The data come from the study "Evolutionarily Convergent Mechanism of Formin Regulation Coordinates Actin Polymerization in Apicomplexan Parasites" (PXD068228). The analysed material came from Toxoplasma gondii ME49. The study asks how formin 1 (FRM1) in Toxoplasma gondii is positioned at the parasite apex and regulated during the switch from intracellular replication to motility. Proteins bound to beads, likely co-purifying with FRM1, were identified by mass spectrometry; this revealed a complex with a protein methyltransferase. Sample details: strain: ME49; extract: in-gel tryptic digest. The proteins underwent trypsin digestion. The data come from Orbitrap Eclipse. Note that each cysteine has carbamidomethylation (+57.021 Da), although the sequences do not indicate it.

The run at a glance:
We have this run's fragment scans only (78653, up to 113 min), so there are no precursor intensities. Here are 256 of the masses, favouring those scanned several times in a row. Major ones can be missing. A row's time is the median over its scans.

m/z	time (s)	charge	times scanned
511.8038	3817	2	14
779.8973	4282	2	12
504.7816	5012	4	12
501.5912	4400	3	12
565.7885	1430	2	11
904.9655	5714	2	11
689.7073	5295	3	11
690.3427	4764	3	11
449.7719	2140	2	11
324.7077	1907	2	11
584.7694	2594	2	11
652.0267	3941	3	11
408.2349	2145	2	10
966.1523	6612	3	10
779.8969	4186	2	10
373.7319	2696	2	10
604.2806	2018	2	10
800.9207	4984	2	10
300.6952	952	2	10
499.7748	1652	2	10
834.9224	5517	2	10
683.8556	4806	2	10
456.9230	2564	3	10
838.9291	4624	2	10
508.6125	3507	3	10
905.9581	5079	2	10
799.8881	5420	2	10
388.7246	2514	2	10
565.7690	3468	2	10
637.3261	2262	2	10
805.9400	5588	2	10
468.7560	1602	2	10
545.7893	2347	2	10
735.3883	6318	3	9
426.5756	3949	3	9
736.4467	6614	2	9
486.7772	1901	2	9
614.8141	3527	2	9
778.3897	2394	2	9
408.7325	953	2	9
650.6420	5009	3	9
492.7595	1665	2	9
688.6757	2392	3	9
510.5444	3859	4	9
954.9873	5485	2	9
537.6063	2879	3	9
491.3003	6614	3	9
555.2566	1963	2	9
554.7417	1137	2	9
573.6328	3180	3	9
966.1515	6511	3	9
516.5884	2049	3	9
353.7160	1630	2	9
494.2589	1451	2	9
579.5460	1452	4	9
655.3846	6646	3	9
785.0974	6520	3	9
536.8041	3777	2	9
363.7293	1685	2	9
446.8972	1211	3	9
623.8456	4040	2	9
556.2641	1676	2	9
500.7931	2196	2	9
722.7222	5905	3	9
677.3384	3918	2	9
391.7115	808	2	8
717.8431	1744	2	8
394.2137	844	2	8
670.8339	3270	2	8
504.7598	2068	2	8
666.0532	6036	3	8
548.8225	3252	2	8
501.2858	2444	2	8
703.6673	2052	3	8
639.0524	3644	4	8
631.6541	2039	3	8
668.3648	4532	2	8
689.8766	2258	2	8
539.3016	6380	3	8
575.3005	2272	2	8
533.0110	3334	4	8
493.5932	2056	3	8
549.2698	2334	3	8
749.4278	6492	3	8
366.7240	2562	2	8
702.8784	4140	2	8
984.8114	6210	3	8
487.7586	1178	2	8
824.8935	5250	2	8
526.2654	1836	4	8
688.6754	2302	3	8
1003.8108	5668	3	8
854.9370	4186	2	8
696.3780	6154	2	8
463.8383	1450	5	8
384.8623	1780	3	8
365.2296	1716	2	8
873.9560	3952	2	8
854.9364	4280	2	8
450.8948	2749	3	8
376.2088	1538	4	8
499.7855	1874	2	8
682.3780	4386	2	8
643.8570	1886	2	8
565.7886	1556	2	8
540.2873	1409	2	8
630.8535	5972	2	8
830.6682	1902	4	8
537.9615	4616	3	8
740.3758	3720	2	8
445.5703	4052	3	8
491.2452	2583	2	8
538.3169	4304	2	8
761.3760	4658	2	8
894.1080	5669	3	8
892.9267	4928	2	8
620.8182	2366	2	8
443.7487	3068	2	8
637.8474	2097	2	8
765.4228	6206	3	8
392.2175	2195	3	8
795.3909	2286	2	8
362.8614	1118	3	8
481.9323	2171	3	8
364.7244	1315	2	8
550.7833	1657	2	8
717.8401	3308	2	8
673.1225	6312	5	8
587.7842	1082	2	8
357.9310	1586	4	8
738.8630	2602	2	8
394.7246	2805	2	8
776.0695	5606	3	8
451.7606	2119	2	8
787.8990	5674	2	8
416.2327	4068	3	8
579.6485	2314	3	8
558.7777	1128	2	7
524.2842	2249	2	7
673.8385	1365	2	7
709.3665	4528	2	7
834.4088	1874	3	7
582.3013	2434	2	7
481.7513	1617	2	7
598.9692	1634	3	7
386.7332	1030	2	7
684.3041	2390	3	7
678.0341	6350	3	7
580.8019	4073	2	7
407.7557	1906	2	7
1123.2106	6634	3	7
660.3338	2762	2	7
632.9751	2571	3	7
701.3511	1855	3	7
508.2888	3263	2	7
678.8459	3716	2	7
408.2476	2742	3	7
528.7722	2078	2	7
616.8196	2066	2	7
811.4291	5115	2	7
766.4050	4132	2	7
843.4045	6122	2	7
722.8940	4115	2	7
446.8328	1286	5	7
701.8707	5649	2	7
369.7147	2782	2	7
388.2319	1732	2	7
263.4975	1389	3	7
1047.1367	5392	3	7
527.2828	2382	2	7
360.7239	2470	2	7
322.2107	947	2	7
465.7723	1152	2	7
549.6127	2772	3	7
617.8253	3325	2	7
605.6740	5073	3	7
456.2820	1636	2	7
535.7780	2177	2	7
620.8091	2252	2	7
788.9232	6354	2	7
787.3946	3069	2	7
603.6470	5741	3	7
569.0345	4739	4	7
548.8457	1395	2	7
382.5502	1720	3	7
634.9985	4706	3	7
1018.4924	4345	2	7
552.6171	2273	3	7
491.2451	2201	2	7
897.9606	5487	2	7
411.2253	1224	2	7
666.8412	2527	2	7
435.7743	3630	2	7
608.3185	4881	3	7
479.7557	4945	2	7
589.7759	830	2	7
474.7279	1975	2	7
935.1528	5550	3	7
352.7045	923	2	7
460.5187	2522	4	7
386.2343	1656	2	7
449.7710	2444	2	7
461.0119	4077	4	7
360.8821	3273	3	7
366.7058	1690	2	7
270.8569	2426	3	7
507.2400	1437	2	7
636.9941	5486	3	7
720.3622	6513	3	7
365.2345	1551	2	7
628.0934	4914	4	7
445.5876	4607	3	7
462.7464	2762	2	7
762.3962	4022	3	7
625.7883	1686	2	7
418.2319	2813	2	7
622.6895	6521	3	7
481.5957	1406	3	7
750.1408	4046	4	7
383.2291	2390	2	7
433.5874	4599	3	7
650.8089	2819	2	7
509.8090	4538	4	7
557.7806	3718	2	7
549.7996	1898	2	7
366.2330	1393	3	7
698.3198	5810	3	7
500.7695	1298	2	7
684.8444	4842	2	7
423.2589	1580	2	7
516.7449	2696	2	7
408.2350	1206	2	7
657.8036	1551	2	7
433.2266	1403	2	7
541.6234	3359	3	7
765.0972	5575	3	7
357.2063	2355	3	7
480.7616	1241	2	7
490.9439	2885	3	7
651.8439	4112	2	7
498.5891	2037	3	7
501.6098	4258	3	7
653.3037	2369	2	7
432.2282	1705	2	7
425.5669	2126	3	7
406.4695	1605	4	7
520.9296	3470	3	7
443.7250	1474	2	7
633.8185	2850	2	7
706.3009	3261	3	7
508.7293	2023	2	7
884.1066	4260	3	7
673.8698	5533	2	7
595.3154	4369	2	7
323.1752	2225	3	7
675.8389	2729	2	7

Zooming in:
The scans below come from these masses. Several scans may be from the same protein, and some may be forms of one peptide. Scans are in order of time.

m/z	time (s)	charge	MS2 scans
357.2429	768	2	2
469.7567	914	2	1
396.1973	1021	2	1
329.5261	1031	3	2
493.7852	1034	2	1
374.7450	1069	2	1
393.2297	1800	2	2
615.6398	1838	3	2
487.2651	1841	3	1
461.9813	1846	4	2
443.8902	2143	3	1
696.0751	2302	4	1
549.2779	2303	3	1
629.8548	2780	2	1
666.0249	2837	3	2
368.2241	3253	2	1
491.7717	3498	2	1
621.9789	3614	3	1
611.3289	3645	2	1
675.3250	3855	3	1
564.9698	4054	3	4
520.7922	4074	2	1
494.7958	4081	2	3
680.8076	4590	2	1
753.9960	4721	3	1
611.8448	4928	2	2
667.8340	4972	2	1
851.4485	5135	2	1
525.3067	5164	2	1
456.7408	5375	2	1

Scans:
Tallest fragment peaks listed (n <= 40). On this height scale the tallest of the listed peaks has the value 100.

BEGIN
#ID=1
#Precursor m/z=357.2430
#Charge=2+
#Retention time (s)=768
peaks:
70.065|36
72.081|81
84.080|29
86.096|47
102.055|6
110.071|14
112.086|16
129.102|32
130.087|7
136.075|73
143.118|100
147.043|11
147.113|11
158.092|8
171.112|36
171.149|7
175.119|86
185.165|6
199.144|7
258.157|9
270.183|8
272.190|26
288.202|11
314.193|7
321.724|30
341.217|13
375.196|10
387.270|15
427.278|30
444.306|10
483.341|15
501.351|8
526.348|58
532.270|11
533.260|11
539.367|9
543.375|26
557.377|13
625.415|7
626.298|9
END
Hits: unknown

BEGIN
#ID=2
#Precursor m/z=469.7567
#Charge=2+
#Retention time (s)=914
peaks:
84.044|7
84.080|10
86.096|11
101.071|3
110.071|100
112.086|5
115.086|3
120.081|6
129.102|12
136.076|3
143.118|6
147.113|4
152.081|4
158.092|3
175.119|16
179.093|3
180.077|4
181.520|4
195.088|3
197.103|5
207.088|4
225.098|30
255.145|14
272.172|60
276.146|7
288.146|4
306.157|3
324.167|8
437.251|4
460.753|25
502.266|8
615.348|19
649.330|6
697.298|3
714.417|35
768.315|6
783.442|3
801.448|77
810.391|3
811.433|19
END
Hits:
1. HSVLTEPR, confident
Interpreted peaks: Imm-E-H2O at 84.044, Imm-L/I at 86.096, Imm-H at 110.071, Imm-R-NH3 at 112.086, y_1-NH3 at 158.092, y_1 at 175.119, a_2 at 197.103, b_2-H2O at 207.088, b_2 at 225.098, y_2-NH3 at 255.145, y_2 at 272.172, b_3-H2O at 306.157, b_3 at 324.167, b_4 at 437.251, prec-H2O²⁺ at 460.753, y_4 at 502.266, y_5 at 615.348, b_6-H2O at 649.330, y_6 at 714.417, y_7-H2O at 783.442, y_7 at 801.448

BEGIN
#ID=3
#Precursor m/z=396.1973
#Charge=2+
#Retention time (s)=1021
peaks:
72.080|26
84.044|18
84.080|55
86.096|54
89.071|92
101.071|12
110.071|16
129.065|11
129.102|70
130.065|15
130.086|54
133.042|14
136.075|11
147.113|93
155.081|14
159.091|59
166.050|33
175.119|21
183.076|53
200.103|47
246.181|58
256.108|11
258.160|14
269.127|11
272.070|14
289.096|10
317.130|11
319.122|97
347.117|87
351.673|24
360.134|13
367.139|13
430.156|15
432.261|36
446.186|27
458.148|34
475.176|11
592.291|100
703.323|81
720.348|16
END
Hits:
1. AQCIGSR, likely
Interpreted peaks: Imm-Q-NH3 at 84.044, Imm-L/I at 86.096, Imm-Q at 101.071, Imm-C(cam) at 133.042, y_1 at 175.119, b_2-NH3 at 183.076, b_2 at 200.103, y_6-H2O²⁺ at 351.673, b_3 at 360.134, y_4 at 432.261, y_5 at 592.291, y_6-NH3 at 703.323, y_6 at 720.348

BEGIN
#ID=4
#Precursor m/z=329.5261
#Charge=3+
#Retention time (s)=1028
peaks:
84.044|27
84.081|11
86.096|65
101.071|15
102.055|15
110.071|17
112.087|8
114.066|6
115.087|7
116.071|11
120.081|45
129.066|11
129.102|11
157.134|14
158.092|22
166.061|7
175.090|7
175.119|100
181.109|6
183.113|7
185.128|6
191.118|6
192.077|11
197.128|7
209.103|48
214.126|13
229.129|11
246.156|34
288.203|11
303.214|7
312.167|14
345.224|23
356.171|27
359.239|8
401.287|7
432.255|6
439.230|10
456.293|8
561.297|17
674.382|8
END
Hits:
1. LAAGLEEKR, confident
Interpreted peaks: Imm-E-H2O at 84.044, Imm-K-NH3 at 84.081, Imm-L/I at 86.096, Imm-E at 102.055, Imm-R-NH3 at 112.087, a_2 at 157.134, y_1-NH3 at 158.092, y_1 at 175.119, b_2 at 185.128, y_2 at 303.214, y_3 at 432.255, y_4 at 561.297, y_5 at 674.382

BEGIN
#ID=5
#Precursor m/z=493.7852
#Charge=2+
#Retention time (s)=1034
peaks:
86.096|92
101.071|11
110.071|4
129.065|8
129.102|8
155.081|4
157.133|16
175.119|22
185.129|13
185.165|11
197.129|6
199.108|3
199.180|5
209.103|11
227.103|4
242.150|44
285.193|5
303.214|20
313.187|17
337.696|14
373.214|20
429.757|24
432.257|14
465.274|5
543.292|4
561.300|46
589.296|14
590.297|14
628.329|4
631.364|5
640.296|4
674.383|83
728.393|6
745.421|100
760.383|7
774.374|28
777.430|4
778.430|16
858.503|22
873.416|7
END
Hits:
1. LQLAEKER, possible
2. LAGALEEKR, unlikely
Interpreted peaks (best match): Imm-L/I at 86.096, Imm-Q at 101.071, int(LA-CO) at 157.133, y_1 at 175.119, int(LA) at 185.129, b_2 at 242.150, int(QLA) at 313.187, y_6²⁺ at 373.214, y_3 at 432.257, y_4-H2O at 543.292, y_4 at 561.300, y_6-NH3 at 728.393, y_6 at 745.421

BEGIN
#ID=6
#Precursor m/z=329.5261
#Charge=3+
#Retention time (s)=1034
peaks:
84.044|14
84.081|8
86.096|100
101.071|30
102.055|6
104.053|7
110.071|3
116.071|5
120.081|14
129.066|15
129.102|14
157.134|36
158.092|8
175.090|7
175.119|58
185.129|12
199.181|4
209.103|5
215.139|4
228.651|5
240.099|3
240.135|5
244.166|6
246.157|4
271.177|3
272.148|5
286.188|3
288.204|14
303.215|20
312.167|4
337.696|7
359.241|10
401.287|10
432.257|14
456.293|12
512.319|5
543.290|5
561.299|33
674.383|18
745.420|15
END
Same precursor as scan 4 and at about the same time. The peaks in common include that scan's b_2, y_1, y_2, y_3, y_4 and y_5.
Hits:
1. LAAGLEEKR, confident
Interpreted peaks: Imm-E-H2O at 84.044, Imm-K-NH3 at 84.081, Imm-L/I at 86.096, int(AG-CO) at 101.071, Imm-E at 102.055, int(AG) at 129.066, a_2 at 157.134, y_1-NH3 at 158.092, y_1 at 175.119, b_2 at 185.129, y_4-H2O²⁺ at 272.148, y_2-NH3 at 286.188, y_2 at 303.215, y_5²⁺ at 337.696, y_3 at 432.257, y_4-H2O at 543.290, y_4 at 561.299, y_5 at 674.383

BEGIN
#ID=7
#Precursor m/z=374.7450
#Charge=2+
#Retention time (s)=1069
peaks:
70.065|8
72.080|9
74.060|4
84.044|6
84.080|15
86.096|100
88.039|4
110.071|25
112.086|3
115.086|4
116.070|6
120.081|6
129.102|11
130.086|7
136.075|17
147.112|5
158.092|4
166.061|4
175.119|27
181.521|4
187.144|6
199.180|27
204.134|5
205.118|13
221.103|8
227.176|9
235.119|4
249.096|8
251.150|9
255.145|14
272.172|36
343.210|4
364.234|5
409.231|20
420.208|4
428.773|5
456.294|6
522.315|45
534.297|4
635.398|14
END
Hits: no confident match

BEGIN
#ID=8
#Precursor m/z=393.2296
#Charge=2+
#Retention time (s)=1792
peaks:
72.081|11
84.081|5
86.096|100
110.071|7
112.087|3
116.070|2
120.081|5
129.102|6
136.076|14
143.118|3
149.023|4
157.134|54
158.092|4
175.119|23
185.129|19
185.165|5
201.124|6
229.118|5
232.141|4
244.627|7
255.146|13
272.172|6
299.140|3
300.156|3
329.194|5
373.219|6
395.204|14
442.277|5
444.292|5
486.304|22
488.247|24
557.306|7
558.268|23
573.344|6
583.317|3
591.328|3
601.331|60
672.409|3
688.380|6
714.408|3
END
Hits:
1. ALDITPR, confident
Interpreted peaks: Imm-L/I at 86.096, Imm-R-NH3 at 112.087, a_2 at 157.134, y_1-NH3 at 158.092, y_1 at 175.119, b_2 at 185.129, int(LD-CO) at 201.124, int(LD) at 229.118, y_2-NH3 at 255.146, y_2 at 272.172, b_3 at 300.156, y_3 at 373.219, y_4 at 486.304, y_5-H2O at 583.317, y_5 at 601.331

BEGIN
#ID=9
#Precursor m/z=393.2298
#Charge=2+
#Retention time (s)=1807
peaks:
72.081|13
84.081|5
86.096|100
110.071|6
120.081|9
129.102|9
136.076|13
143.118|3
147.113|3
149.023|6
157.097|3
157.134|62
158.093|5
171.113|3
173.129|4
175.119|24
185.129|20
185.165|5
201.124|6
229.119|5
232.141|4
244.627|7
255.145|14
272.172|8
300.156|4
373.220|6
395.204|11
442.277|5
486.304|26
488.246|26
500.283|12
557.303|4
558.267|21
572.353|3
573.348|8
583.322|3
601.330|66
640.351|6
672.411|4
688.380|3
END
Same precursor as scan 8 and at about the same time. The peaks in common include that scan's b_2, b_3, y_1, y_2, y_3, y_4 and y_5.
Hits:
1. ALDITPR, confident
Interpreted peaks: Imm-L/I at 86.096, a_2 at 157.134, y_1-NH3 at 158.093, y_1 at 175.119, b_2 at 185.129, int(LD-CO) at 201.124, int(LD) at 229.119, y_2-NH3 at 255.145, y_2 at 272.172, b_3 at 300.156, y_3 at 373.220, y_4 at 486.304, y_5-H2O at 583.322, y_5 at 601.330

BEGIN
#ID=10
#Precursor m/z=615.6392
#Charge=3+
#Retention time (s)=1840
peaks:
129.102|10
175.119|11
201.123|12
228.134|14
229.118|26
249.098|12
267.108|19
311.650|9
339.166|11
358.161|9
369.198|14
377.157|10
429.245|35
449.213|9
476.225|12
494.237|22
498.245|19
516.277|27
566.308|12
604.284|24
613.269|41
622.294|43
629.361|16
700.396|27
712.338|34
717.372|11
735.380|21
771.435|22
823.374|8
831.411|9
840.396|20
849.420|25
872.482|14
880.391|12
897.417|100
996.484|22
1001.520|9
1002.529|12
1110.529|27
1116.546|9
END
Hits:
1. EHGAVQINVGQVDEHGR, confident
Interpreted peaks: y_1 at 175.119, int(VQ) at 228.134, b_2-H2O at 249.098, b_2 at 267.108, b_6²⁺ at 311.650, y_3 at 369.198, b_4-H2O at 377.157, y_8²⁺ at 449.213, b_5-H2O at 476.225, b_5 at 494.237, y_4 at 498.245, b_6-H2O at 604.284, y_5 at 613.269, b_6 at 622.294, y_6 at 712.338, b_7-H2O at 717.372, b_7 at 735.380, y_7-NH3 at 823.374, b_8-H2O at 831.411, y_7 at 840.396, b_8 at 849.420, y_8-NH3 at 880.391, y_8 at 897.417, y_9 at 996.484, y_10 at 1110.529, b_11-NH3 at 1116.546

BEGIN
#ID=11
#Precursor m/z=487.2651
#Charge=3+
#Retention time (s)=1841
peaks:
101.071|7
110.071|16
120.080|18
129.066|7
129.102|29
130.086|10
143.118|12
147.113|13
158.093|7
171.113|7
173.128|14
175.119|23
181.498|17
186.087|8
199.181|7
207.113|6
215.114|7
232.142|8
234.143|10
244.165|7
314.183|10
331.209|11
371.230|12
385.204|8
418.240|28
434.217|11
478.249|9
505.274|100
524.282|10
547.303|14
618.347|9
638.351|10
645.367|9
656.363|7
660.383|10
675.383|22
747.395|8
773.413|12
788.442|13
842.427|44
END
Hits:
1. KLEPTSEGISSVGR, confident
Interpreted peaks: int(GI-CO) at 143.118, y_1-NH3 at 158.093, int(GI) at 171.113, y_1 at 175.119, y_2-NH3 at 215.114, y_2 at 232.142, y_3-NH3 at 314.183, y_3 at 331.209, b_3 at 371.230, y_4 at 418.240, y_5 at 505.274, b_6-H2O at 638.351, b_6 at 656.363, y_7 at 675.383, b_8 at 842.427
Likely also present: GQQIICVR, charge 2, m/z 487.27; its peaks: b_2 at 186.087, y_3 at 434.217, y_4 at 547.303, y_5 at 660.383, y_6 at 788.442

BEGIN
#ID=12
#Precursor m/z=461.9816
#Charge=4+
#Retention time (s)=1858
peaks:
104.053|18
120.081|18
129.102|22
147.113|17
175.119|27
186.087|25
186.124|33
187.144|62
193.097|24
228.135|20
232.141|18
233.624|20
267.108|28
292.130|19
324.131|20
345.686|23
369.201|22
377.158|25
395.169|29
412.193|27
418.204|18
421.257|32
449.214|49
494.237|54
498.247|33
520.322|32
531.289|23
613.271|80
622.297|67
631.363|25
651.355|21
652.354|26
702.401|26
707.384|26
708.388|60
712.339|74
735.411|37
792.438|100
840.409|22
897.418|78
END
Same neutral mass as scan 10, at another charge and at about the same time. The peaks in common include that scan's b_6, y_1, y_3, y_4, y_5, y_6, y_8 and y_8²⁺.
Hits:
1. EHGAVQINVGQVDEHGR, confident
Interpreted peaks: y_1 at 175.119, int(GQ) at 186.087, int(VQ) at 228.135, y_2 at 232.141, b_2 at 267.108, b_3 at 324.131, y_3 at 369.201, b_4-H2O at 377.158, b_4 at 395.169, y_7-NH3²⁺ at 412.193, y_8²⁺ at 449.214, b_5 at 494.237, y_4 at 498.247, y_5 at 613.271, b_6 at 622.297, y_6 at 712.339, y_8 at 897.418

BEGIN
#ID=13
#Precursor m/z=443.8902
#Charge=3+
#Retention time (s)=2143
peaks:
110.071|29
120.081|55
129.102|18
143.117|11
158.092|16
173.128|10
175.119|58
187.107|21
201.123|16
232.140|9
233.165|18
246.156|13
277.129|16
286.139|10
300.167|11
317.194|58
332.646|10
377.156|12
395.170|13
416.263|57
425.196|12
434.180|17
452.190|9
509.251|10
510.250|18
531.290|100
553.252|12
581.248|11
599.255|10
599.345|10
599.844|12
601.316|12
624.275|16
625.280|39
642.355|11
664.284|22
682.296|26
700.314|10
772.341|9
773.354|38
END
Hits:
1. EQHGFTVDVAAR, confident
Interpreted peaks: Imm-H at 110.071, Imm-F at 120.081, y_1-NH3 at 158.092, int(TV-CO) at 173.128, y_1 at 175.119, int(TV) at 201.123, y_2 at 246.156, int(DVA) at 286.139, y_3-NH3 at 300.167, y_3 at 317.194, b_3-H2O at 377.156, b_3 at 395.170, y_4 at 416.263, b_4-H2O at 434.180, b_4 at 452.190, y_5 at 531.290, b_5-H2O at 581.248, b_5 at 599.255, b_6-H2O at 682.296

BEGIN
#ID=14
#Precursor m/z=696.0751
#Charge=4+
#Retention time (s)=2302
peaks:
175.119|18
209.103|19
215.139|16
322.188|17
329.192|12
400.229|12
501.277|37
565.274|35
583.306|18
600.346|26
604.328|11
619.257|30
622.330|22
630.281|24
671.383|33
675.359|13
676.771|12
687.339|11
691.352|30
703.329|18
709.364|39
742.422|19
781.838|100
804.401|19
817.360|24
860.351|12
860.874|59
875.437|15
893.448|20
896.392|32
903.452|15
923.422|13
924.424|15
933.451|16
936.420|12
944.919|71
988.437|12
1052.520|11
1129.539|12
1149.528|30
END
Hits:
1. AHIATGASPSPASAPLDSCTADCRPDR, confident
Interpreted peaks: y_1 at 175.119, b_2 at 209.103, b_3 at 322.188, y_10²⁺ at 619.257, b_7 at 622.330, y_17³⁺ at 630.281, y_11²⁺ at 676.771, b_8-H2O at 691.352, y_5 at 703.329, b_8 at 709.364, y_13²⁺ at 781.838, y_14²⁺ at 817.360, y_15²⁺ at 860.874, b_10-H2O at 875.437, b_10 at 893.448, y_16²⁺ at 896.392, y_17²⁺ at 944.919, y_18²⁺ at 988.437
Likely also present: ASTSVTYTSGGGNCAAVTAGPR, charge 3, m/z 695.66; its peaks: y_3 at 329.192, y_4 at 400.229, y_5 at 501.277, y_6 at 600.346, y_7 at 671.383, y_8 at 742.422

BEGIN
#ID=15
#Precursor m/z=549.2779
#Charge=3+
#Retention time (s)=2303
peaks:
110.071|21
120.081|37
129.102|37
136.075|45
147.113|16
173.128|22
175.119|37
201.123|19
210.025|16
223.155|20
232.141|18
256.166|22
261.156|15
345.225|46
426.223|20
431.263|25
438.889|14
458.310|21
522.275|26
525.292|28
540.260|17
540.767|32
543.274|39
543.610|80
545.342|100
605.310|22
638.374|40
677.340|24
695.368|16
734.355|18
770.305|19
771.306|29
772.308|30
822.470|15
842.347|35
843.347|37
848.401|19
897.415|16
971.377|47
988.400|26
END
Hits:
1. QEEREDSGGISIIGR, probable
Interpreted peaks: y_1 at 175.119, y_2 at 232.141, y_3 at 345.225, y_4 at 458.310, prec-H2O³⁺ at 543.274, y_5 at 545.342, b_6-NH3 at 770.305, b_9-NH3 at 971.377, b_9 at 988.400

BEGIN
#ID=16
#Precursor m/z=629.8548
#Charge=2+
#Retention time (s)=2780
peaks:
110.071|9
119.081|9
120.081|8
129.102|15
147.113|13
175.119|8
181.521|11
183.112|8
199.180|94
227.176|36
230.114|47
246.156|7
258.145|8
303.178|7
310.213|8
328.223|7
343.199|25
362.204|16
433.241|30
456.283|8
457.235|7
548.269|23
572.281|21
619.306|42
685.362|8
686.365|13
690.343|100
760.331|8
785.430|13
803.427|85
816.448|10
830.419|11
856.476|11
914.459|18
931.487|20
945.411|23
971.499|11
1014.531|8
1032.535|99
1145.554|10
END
Hits:
1. LITQLAADASQK, confident
Interpreted peaks: y_1-H2O at 129.102, y_1 at 147.113, a_2 at 199.180, b_2 at 227.176, int(TQ) at 230.114, y_2-NH3 at 258.145, b_3-H2O at 310.213, b_3 at 328.223, int(ITQ) at 343.199, y_3 at 362.204, y_4 at 433.241, b_4 at 456.283, y_5 at 548.269, y_6 at 619.306, y_7 at 690.343, y_8 at 803.427, y_9-NH3 at 914.459, y_9 at 931.487, y_10-H2O at 1014.531, y_10 at 1032.535

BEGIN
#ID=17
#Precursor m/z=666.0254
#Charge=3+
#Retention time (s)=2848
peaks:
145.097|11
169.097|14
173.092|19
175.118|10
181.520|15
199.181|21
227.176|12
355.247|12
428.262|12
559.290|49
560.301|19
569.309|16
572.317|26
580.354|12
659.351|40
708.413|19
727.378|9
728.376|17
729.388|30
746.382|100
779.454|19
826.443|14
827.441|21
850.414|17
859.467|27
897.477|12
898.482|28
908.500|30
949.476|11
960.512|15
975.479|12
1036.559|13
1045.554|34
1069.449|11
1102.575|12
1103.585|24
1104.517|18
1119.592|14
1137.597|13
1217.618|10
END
Hits:
1. VRVPQQAEQTLSSGSPVGR, confident
Interpreted peaks: y_1 at 175.118, b_3 at 355.247, y_4 at 428.262, b_10-H2O²⁺ at 560.301, b_10²⁺ at 569.309, y_6 at 572.317, b_5 at 580.354, y_7 at 659.351, b_6 at 708.413, y_8-H2O at 728.376, y_8 at 746.382, b_7 at 779.454, y_9 at 859.467, b_8 at 908.500, y_10 at 960.512, b_9 at 1036.559, b_10-H2O at 1119.592, b_10 at 1137.597, y_12 at 1217.618

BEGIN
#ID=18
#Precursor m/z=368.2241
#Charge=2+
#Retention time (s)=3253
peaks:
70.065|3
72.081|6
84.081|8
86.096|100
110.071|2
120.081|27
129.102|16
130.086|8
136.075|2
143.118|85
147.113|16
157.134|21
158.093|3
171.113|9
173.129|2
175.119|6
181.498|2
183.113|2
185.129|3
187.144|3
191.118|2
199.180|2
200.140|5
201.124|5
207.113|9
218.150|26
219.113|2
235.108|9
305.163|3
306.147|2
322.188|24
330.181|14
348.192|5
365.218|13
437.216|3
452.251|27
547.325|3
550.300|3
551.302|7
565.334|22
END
Hits:
1. GLLSFAK, probable
Interpreted peaks: Imm-K-NH3 at 84.081, Imm-L/I at 86.096, Imm-F at 120.081, y_1-H2O at 129.102, y_1-NH3 at 130.086, a_2 at 143.118, y_1 at 147.113, b_2 at 171.113, int(FA-CO) at 191.118, y_2-H2O at 200.140, y_2-NH3 at 201.124, int(SF-CO) at 207.113, y_2 at 218.150, int(FA) at 219.113, int(SF) at 235.108, int(SFA) at 306.147, y_3-NH3 at 348.192, y_3 at 365.218, y_4 at 452.251, y_5-H2O at 547.325, y_5 at 565.334

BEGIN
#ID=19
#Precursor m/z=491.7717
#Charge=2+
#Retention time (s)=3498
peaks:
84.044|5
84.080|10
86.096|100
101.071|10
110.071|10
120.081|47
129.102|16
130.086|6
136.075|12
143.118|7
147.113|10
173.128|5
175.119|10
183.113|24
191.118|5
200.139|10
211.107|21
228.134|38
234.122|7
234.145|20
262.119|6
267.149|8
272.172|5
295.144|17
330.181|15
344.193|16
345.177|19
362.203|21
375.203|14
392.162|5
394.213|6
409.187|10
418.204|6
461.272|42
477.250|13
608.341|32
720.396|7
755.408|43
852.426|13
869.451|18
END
Hits:
1. LNFFVQSK, confident
Interpreted peaks: Imm-Q-NH3 at 84.044, Imm-K-NH3 at 84.080, Imm-L/I at 86.096, Imm-Q at 101.071, Imm-F at 120.081, y_1-H2O at 129.102, y_1-NH3 at 130.086, y_1 at 147.113, a_2 at 200.139, b_2-NH3 at 211.107, b_2 at 228.134, int(NF-CO) at 234.122, y_2 at 234.145, int(NF) at 262.119, int(FF-CO) at 267.149, int(FF) at 295.144, y_3-H2O at 344.193, y_3-NH3 at 345.177, y_3 at 362.203, b_3 at 375.203, int(FFV) at 394.213, int(NFF) at 409.187, y_4 at 461.272, y_5 at 608.341, y_6 at 755.408, y_7-NH3 at 852.426, y_7 at 869.451

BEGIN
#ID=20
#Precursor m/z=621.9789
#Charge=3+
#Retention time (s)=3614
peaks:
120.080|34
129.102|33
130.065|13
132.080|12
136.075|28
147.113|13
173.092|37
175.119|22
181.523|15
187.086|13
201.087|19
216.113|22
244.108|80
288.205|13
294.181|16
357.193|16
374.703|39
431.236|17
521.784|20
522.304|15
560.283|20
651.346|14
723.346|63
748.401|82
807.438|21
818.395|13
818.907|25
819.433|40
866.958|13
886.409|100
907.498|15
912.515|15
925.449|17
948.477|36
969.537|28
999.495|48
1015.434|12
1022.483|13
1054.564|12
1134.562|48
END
Hits:
1. AGVTESGKWEAPETFVR, confident
Interpreted peaks: Imm-F at 120.080, y_1 at 175.119, y_6²⁺ at 374.703, y_4 at 522.304, y_5 at 651.346, y_6 at 748.401, y_14²⁺ at 818.907, y_7 at 819.433, y_8 at 948.477, y_9 at 1134.562

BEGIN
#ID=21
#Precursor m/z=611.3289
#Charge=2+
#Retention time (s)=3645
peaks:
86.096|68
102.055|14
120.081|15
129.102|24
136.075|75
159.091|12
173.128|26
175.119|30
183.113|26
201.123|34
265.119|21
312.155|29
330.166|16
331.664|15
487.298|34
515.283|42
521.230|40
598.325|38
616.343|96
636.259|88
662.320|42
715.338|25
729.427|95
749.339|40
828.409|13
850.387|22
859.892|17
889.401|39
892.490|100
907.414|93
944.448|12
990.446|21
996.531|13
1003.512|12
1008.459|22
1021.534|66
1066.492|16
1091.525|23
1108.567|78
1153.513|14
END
Hits:
1. LSEYIENVVR, confident
Interpreted peaks: Imm-L/I at 86.096, Imm-E at 102.055, Imm-Y at 136.075, a_2 at 173.128, y_1 at 175.119, b_2-H2O at 183.113, b_2 at 201.123, b_3-H2O at 312.155, b_3 at 330.166, y_4 at 487.298, y_5-H2O at 598.325, y_5 at 616.343, y_6 at 729.427, y_7 at 892.490, y_8-H2O at 1003.512, y_8 at 1021.534, y_9 at 1108.567

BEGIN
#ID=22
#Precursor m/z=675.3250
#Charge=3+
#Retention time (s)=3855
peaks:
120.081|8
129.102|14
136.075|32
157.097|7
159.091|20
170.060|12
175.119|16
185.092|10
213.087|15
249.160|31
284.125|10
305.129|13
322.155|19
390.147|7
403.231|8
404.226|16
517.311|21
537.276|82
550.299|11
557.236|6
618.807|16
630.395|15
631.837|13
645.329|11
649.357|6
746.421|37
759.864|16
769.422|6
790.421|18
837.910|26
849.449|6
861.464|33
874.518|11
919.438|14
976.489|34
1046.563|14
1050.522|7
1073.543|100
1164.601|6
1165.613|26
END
Hits:
1. WYGVNDNEGDKPVFVER, confident
Interpreted peaks: Imm-F at 120.081, Imm-Y at 136.075, Imm-W at 159.091, y_1 at 175.119, a_2 at 322.155, y_3 at 403.231, y_4 at 550.299, y_11²⁺ at 645.329, y_6 at 746.421, y_13²⁺ at 759.864, y_15²⁺ at 837.910, y_7 at 874.518, y_16²⁺ at 919.438, y_9 at 1046.563
Likely also present: IYPDACLIATGR, charge 2, m/z 675.35; its peaks: y_4 at 404.226, y_5 at 517.311, y_6 at 630.395, y_7 at 790.421, y_8 at 861.464, y_9 at 976.489, y_10 at 1073.543

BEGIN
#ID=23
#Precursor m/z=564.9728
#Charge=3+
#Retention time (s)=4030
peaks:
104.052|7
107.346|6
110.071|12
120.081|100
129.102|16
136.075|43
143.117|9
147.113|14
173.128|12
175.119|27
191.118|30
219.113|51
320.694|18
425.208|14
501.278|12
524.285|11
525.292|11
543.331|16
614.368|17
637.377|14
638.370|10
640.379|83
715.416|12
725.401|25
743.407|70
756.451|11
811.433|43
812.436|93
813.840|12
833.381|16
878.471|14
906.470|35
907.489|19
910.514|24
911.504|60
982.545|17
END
Hits:
1. RVSSALEYFPTAPVR, confident
Interpreted peaks: b_2-NH3²⁺ at 120.081, Imm-Y at 136.075, y_1 at 175.119, y_6²⁺ at 320.694, b_5 at 501.278, y_5 at 543.331, b_6 at 614.368, y_6 at 640.379, a_7 at 715.416, b_7-H2O at 725.401, b_7 at 743.407, a_8 at 878.471, b_8 at 906.470

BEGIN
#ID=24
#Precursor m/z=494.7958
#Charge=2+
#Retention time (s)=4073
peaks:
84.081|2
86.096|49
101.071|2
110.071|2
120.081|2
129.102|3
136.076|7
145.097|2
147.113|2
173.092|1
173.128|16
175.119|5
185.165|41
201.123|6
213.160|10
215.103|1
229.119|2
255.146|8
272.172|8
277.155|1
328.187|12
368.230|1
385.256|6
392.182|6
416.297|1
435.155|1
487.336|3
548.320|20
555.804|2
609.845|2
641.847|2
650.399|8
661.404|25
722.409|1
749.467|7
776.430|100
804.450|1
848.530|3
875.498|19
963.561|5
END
Hits:
1. IVDLYIPR, confident
Interpreted peaks: Imm-L/I at 86.096, Imm-Y at 136.076, y_1 at 175.119, a_2 at 185.165, int(DL-CO) at 201.123, b_2 at 213.160, int(VD) at 215.103, int(DL) at 229.119, y_2-NH3 at 255.146, y_2 at 272.172, int(LY) at 277.155, b_3 at 328.187, y_3-NH3 at 368.230, y_3 at 385.256, int(DLY) at 392.182, y_4 at 548.320, y_5 at 661.404, y_6 at 776.430, y_7 at 875.498

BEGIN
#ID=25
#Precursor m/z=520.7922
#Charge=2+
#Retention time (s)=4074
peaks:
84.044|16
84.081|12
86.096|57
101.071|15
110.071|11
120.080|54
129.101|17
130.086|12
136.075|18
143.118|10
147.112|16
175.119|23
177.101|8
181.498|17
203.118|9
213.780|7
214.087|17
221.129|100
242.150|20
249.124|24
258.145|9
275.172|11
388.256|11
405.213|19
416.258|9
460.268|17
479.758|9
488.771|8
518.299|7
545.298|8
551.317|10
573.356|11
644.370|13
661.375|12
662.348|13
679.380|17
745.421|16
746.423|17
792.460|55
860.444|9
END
Hits:
1. TFLQYLQK, confident
Interpreted peaks: Imm-Q-NH3 at 84.044, Imm-K-NH3 at 84.081, Imm-L/I at 86.096, Imm-Q at 101.071, Imm-F at 120.080, y_1-H2O at 129.101, y_1-NH3 at 130.086, Imm-Y at 136.075, y_1 at 147.112, a_2 at 221.129, int(LQ) at 242.150, b_2 at 249.124, y_2-NH3 at 258.145, y_2 at 275.172, y_3 at 388.256, int(LQY) at 405.213, int(LQYL) at 518.299, y_4 at 551.317, y_5-NH3 at 662.348, y_5 at 679.380, y_6 at 792.460

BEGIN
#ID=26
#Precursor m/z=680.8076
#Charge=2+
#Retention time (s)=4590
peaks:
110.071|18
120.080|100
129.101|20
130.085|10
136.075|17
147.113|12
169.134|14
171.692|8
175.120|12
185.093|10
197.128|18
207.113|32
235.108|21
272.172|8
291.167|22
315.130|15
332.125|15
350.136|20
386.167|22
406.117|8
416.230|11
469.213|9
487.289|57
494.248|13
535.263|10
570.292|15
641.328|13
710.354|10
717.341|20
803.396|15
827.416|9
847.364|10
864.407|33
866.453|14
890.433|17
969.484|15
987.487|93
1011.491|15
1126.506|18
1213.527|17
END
Hits:
1. FSDFFDDPVSGK, confident
Interpreted peaks: Imm-F at 120.080, y_1-H2O at 129.101, y_1-NH3 at 130.085, y_1 at 147.113, int(PV-CO) at 169.134, int(PV) at 197.128, a_2 at 207.113, b_2 at 235.108, y_3 at 291.167, b_3-H2O at 332.125, b_3 at 350.136, y_5 at 487.289, y_7 at 717.341, y_8 at 864.407, y_9 at 1011.491, y_10 at 1126.506, y_11 at 1213.527

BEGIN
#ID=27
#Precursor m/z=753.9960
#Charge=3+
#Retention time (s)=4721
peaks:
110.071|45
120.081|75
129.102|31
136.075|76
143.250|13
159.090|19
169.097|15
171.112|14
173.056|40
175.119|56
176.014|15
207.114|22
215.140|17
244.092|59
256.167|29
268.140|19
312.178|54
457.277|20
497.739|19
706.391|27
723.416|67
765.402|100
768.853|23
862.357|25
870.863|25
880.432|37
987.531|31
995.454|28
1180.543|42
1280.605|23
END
Hits:
1. DGAYLWNCGDLDDPAAVDHR, probable
Interpreted peaks: Imm-H at 110.071, Imm-Y at 136.075, Imm-W at 159.090, int(PA) at 169.097, int(AV) at 171.112, b_2 at 173.056, y_1 at 175.119, b_3 at 244.092, y_2 at 312.178, y_7 at 765.402, y_15-NH3²⁺ at 862.357, y_15²⁺ at 870.863, y_8 at 880.432, y_9 at 995.454

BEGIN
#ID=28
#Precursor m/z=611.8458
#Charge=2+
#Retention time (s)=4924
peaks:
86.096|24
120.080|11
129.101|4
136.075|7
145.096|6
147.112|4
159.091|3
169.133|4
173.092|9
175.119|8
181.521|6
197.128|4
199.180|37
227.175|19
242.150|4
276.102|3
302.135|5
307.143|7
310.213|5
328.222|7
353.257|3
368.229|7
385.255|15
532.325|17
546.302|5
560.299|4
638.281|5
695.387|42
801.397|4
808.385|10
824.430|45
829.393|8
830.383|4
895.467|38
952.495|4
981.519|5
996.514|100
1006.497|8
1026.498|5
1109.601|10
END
Hits:
1. LLTAEYFPLR, confident
Interpreted peaks: Imm-L/I at 86.096, Imm-F at 120.080, Imm-Y at 136.075, int(TA-CO) at 145.096, int(TA) at 173.092, y_1 at 175.119, a_2 at 199.180, b_2 at 227.175, int(TAE) at 302.135, b_3-H2O at 310.213, b_3 at 328.222, y_3-NH3 at 368.229, y_3 at 385.255, y_4 at 532.325, y_9-H2O²⁺ at 546.302, y_5 at 695.387, y_6 at 824.430, y_7 at 895.467, y_8 at 996.514, y_9 at 1109.601

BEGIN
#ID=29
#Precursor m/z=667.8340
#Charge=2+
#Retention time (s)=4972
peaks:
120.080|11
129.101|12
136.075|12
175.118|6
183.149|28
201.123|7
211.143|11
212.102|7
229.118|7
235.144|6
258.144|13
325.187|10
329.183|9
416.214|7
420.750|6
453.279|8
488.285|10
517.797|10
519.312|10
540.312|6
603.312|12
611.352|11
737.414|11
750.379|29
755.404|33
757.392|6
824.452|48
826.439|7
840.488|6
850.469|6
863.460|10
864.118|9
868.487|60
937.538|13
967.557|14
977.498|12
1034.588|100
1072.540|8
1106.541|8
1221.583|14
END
Hits:
1. IDENLFDDVVR, confident
Interpreted peaks: Imm-F at 120.080, y_1 at 175.118, a_2 at 201.123, b_2 at 229.118, y_4 at 488.285, y_5 at 603.312, y_6 at 750.379, y_7 at 863.460, y_8 at 977.498, y_9 at 1106.541, y_10 at 1221.583
Likely also present: SGLASKPNIVPISAFSTALK, charge 3, m/z 667.72; its peaks: b_3 at 258.144, b_4 at 329.183, b_5 at 416.214, y_5 at 519.312, y_7 at 737.414, b_8 at 755.404, y_8 at 824.452, b_9 at 868.487, y_9 at 937.538, b_10 at 967.557, y_10 at 1034.588

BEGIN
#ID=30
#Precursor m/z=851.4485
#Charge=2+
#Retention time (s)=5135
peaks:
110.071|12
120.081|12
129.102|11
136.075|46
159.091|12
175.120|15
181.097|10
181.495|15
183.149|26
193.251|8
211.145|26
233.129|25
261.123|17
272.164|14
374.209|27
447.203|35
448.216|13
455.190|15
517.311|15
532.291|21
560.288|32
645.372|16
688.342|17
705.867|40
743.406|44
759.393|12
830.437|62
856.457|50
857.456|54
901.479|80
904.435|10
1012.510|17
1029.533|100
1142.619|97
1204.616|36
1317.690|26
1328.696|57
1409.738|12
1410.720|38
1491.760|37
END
Hits:
1. LPYWLQASPEATGLR, confident
Interpreted peaks: Imm-Y at 136.075, Imm-W at 159.091, y_1 at 175.120, a_2 at 183.149, b_2 at 211.145, int(PY-CO) at 233.129, int(PY) at 261.123, b_3 at 374.209, int(PYW) at 447.203, y_5 at 517.311, a_4 at 532.291, b_4 at 560.288, int(PYWLQ) at 688.342, y_7 at 743.406, y_8 at 830.437, y_9 at 901.479, y_10-NH3 at 1012.510, y_10 at 1029.533, y_11 at 1142.619, y_12 at 1328.696, y_13 at 1491.760

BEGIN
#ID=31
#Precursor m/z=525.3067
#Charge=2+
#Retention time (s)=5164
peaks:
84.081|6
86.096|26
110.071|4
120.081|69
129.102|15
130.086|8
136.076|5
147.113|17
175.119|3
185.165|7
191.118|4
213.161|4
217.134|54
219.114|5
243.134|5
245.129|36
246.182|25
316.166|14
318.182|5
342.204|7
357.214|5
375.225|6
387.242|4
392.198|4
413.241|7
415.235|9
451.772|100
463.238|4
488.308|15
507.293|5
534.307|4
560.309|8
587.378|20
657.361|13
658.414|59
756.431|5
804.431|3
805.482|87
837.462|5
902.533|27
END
Hits:
1. FPFAVLEVK, confident
Interpreted peaks: Imm-K-NH3 at 84.081, Imm-L/I at 86.096, Imm-F at 120.081, y_1-H2O at 129.102, y_1-NH3 at 130.086, y_1 at 147.113, int(VL-CO) at 185.165, int(FA-CO) at 191.118, int(VL) at 213.161, a_2 at 217.134, int(FA) at 219.114, int(LE) at 243.134, b_2 at 245.129, y_2 at 246.182, int(PFA) at 316.166, int(FAV) at 318.182, int(VLE) at 342.204, y_3-H2O at 357.214, y_3 at 375.225, b_3 at 392.198, int(AVLE) at 413.241, int(PFAV) at 415.235, y_8²⁺ at 451.772, b_4 at 463.238, y_4 at 488.308, y_5 at 587.378, int(PFAVLE) at 657.361, y_6 at 658.414, b_7 at 804.431, y_7 at 805.482, y_8 at 902.533

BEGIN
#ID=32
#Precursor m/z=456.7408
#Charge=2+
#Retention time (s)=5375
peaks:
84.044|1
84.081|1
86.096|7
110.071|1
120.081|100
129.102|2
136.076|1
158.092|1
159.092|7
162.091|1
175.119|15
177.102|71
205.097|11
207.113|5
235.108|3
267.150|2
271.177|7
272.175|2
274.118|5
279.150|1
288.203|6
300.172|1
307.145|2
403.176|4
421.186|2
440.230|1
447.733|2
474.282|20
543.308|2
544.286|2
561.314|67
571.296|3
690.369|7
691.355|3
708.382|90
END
Hits:
1. GFFSWLR, confident
Interpreted peaks: Imm-L/I at 86.096, Imm-F at 120.081, y_1-NH3 at 158.092, Imm-W at 159.092, y_1 at 175.119, a_2 at 177.102, b_2 at 205.097, int(FS-CO) at 207.113, int(FS) at 235.108, y_2-NH3 at 271.177, int(WL-CO) at 272.175, int(SW) at 274.118, y_2 at 288.203, int(WL) at 300.172, b_4-H2O at 421.186, prec-H2O²⁺ at 447.733, y_3 at 474.282, y_4-H2O at 543.308, y_4-NH3 at 544.286, y_4 at 561.314, y_5-H2O at 690.369, y_5-NH3 at 691.355, y_5 at 708.382

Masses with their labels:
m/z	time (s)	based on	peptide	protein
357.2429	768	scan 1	not assigned	-
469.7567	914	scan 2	HSVLTEPR	VTC domain-containing protein (S8GSS4)
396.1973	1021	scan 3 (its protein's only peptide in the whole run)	AQCIGSR (uncertain)	Uncharacterized protein (A0A125YQ61), if the peptide is right (rests on one peptide)
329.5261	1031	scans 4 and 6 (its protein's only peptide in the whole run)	LAAGLEEKR	Uncharacterized protein (S8EWD9) (rests on one peptide)
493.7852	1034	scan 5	LQLAEKER (only a guess)	-
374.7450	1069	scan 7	not assigned	-
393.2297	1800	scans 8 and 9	ALDITPR	Transmembrane protein (A0A125YI56)
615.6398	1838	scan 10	EHGAVQINVGQVDEHGR	RPS21
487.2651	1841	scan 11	KLEPTSEGISSVGR	VTC domain-containing protein (S8GSS4)
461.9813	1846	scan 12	EHGAVQINVGQVDEHGR	RPS21
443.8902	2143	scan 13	EQHGFTVDVAAR	VTC domain-containing protein (S8GSS4)
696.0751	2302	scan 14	AHIATGASPSPASAPLDSCTADCRPDR	M phase phosphoprotein MPP10, putative (A0A125YVF3)
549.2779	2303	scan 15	QEEREDSGGISIIGR	Transmembrane protein (A0A125YI56)
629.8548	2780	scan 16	LITQLAADASQK	VTC domain-containing protein (S8GSS4)
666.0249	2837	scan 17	VRVPQQAEQTLSSGSPVGR	Transmembrane protein (A0A125YI56)
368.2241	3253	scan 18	GLLSFAK	RPS21
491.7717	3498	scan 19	LNFFVQSK	VTC domain-containing protein (S8GSS4)
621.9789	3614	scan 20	AGVTESGKWEAPETFVR	VTC domain-containing protein (S8GSS4)
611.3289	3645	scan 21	LSEYIENVVR	M phase phosphoprotein MPP10, putative (A0A125YVF3)
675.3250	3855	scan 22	WYGVNDNEGDKPVFVER	VTC domain-containing protein (S8GSS4)
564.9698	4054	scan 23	RVSSALEYFPTAPVR	Transporter (A0A125YIN6)
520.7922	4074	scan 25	TFLQYLQK	VTC domain-containing protein (S8GSS4)
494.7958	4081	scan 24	IVDLYIPR	RPS21
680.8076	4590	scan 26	FSDFFDDPVSGK	M phase phosphoprotein MPP10, putative (A0A125YVF3)
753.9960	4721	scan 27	DGAYLWNCGDLDDPAAVDHR	Transporter (A0A125YIN6)
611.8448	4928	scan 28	LLTAEYFPLR	Transmembrane protein (A0A125YI56)
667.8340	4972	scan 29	IDENLFDDVVR	M phase phosphoprotein MPP10, putative (A0A125YVF3)
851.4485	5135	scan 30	LPYWLQASPEATGLR	VTC domain-containing protein (S8GSS4)
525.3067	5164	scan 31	FPFAVLEVK	VTC domain-containing protein (S8GSS4)
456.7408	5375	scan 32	GFFSWLR	Transmembrane protein (A0A125YI56)

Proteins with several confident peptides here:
- Scans 2, 11, 13, 16, 19, 20, 22, 25, 30 and 31: 10 peptides of VTC domain-containing protein (TGME49_299080, S8GSS4). These scans cover residues 64-75, 198-205, 225-236, 314-330, 442-458, 683-696, 786-794, 837-851, 963-970 and 1124-1131 of its 1231 residues.
- Scans 8, 9, 15, 17, 28 and 32: 5 peptides of Transmembrane protein (TGME49_313440, A0A125YI56). These scans cover residues 107-116, 124-138, 168-174, 231-249 and 270-276 of its 309 residues.
- Scans 10, 12, 18 and 24: 3 peptides of 40S ribosomal protein S21 (RPS21, A0A125YS46). These scans cover residues 8-15, 28-44 and 76-82 of its 82 residues.
- Scans 14, 21, 26 and 29: 4 peptides of M phase phosphoprotein MPP10, putative (TGME49_311410, A0A125YVF3). These scans cover residues 4-30, 393-404, 609-618 and 621-631 of its 866 residues.
- Scans 23 and 27: 2 peptides of Transporter (TGME49_248420, A0A125YIN6). These scans cover residues 52-66 and 203-222 of its 728 residues.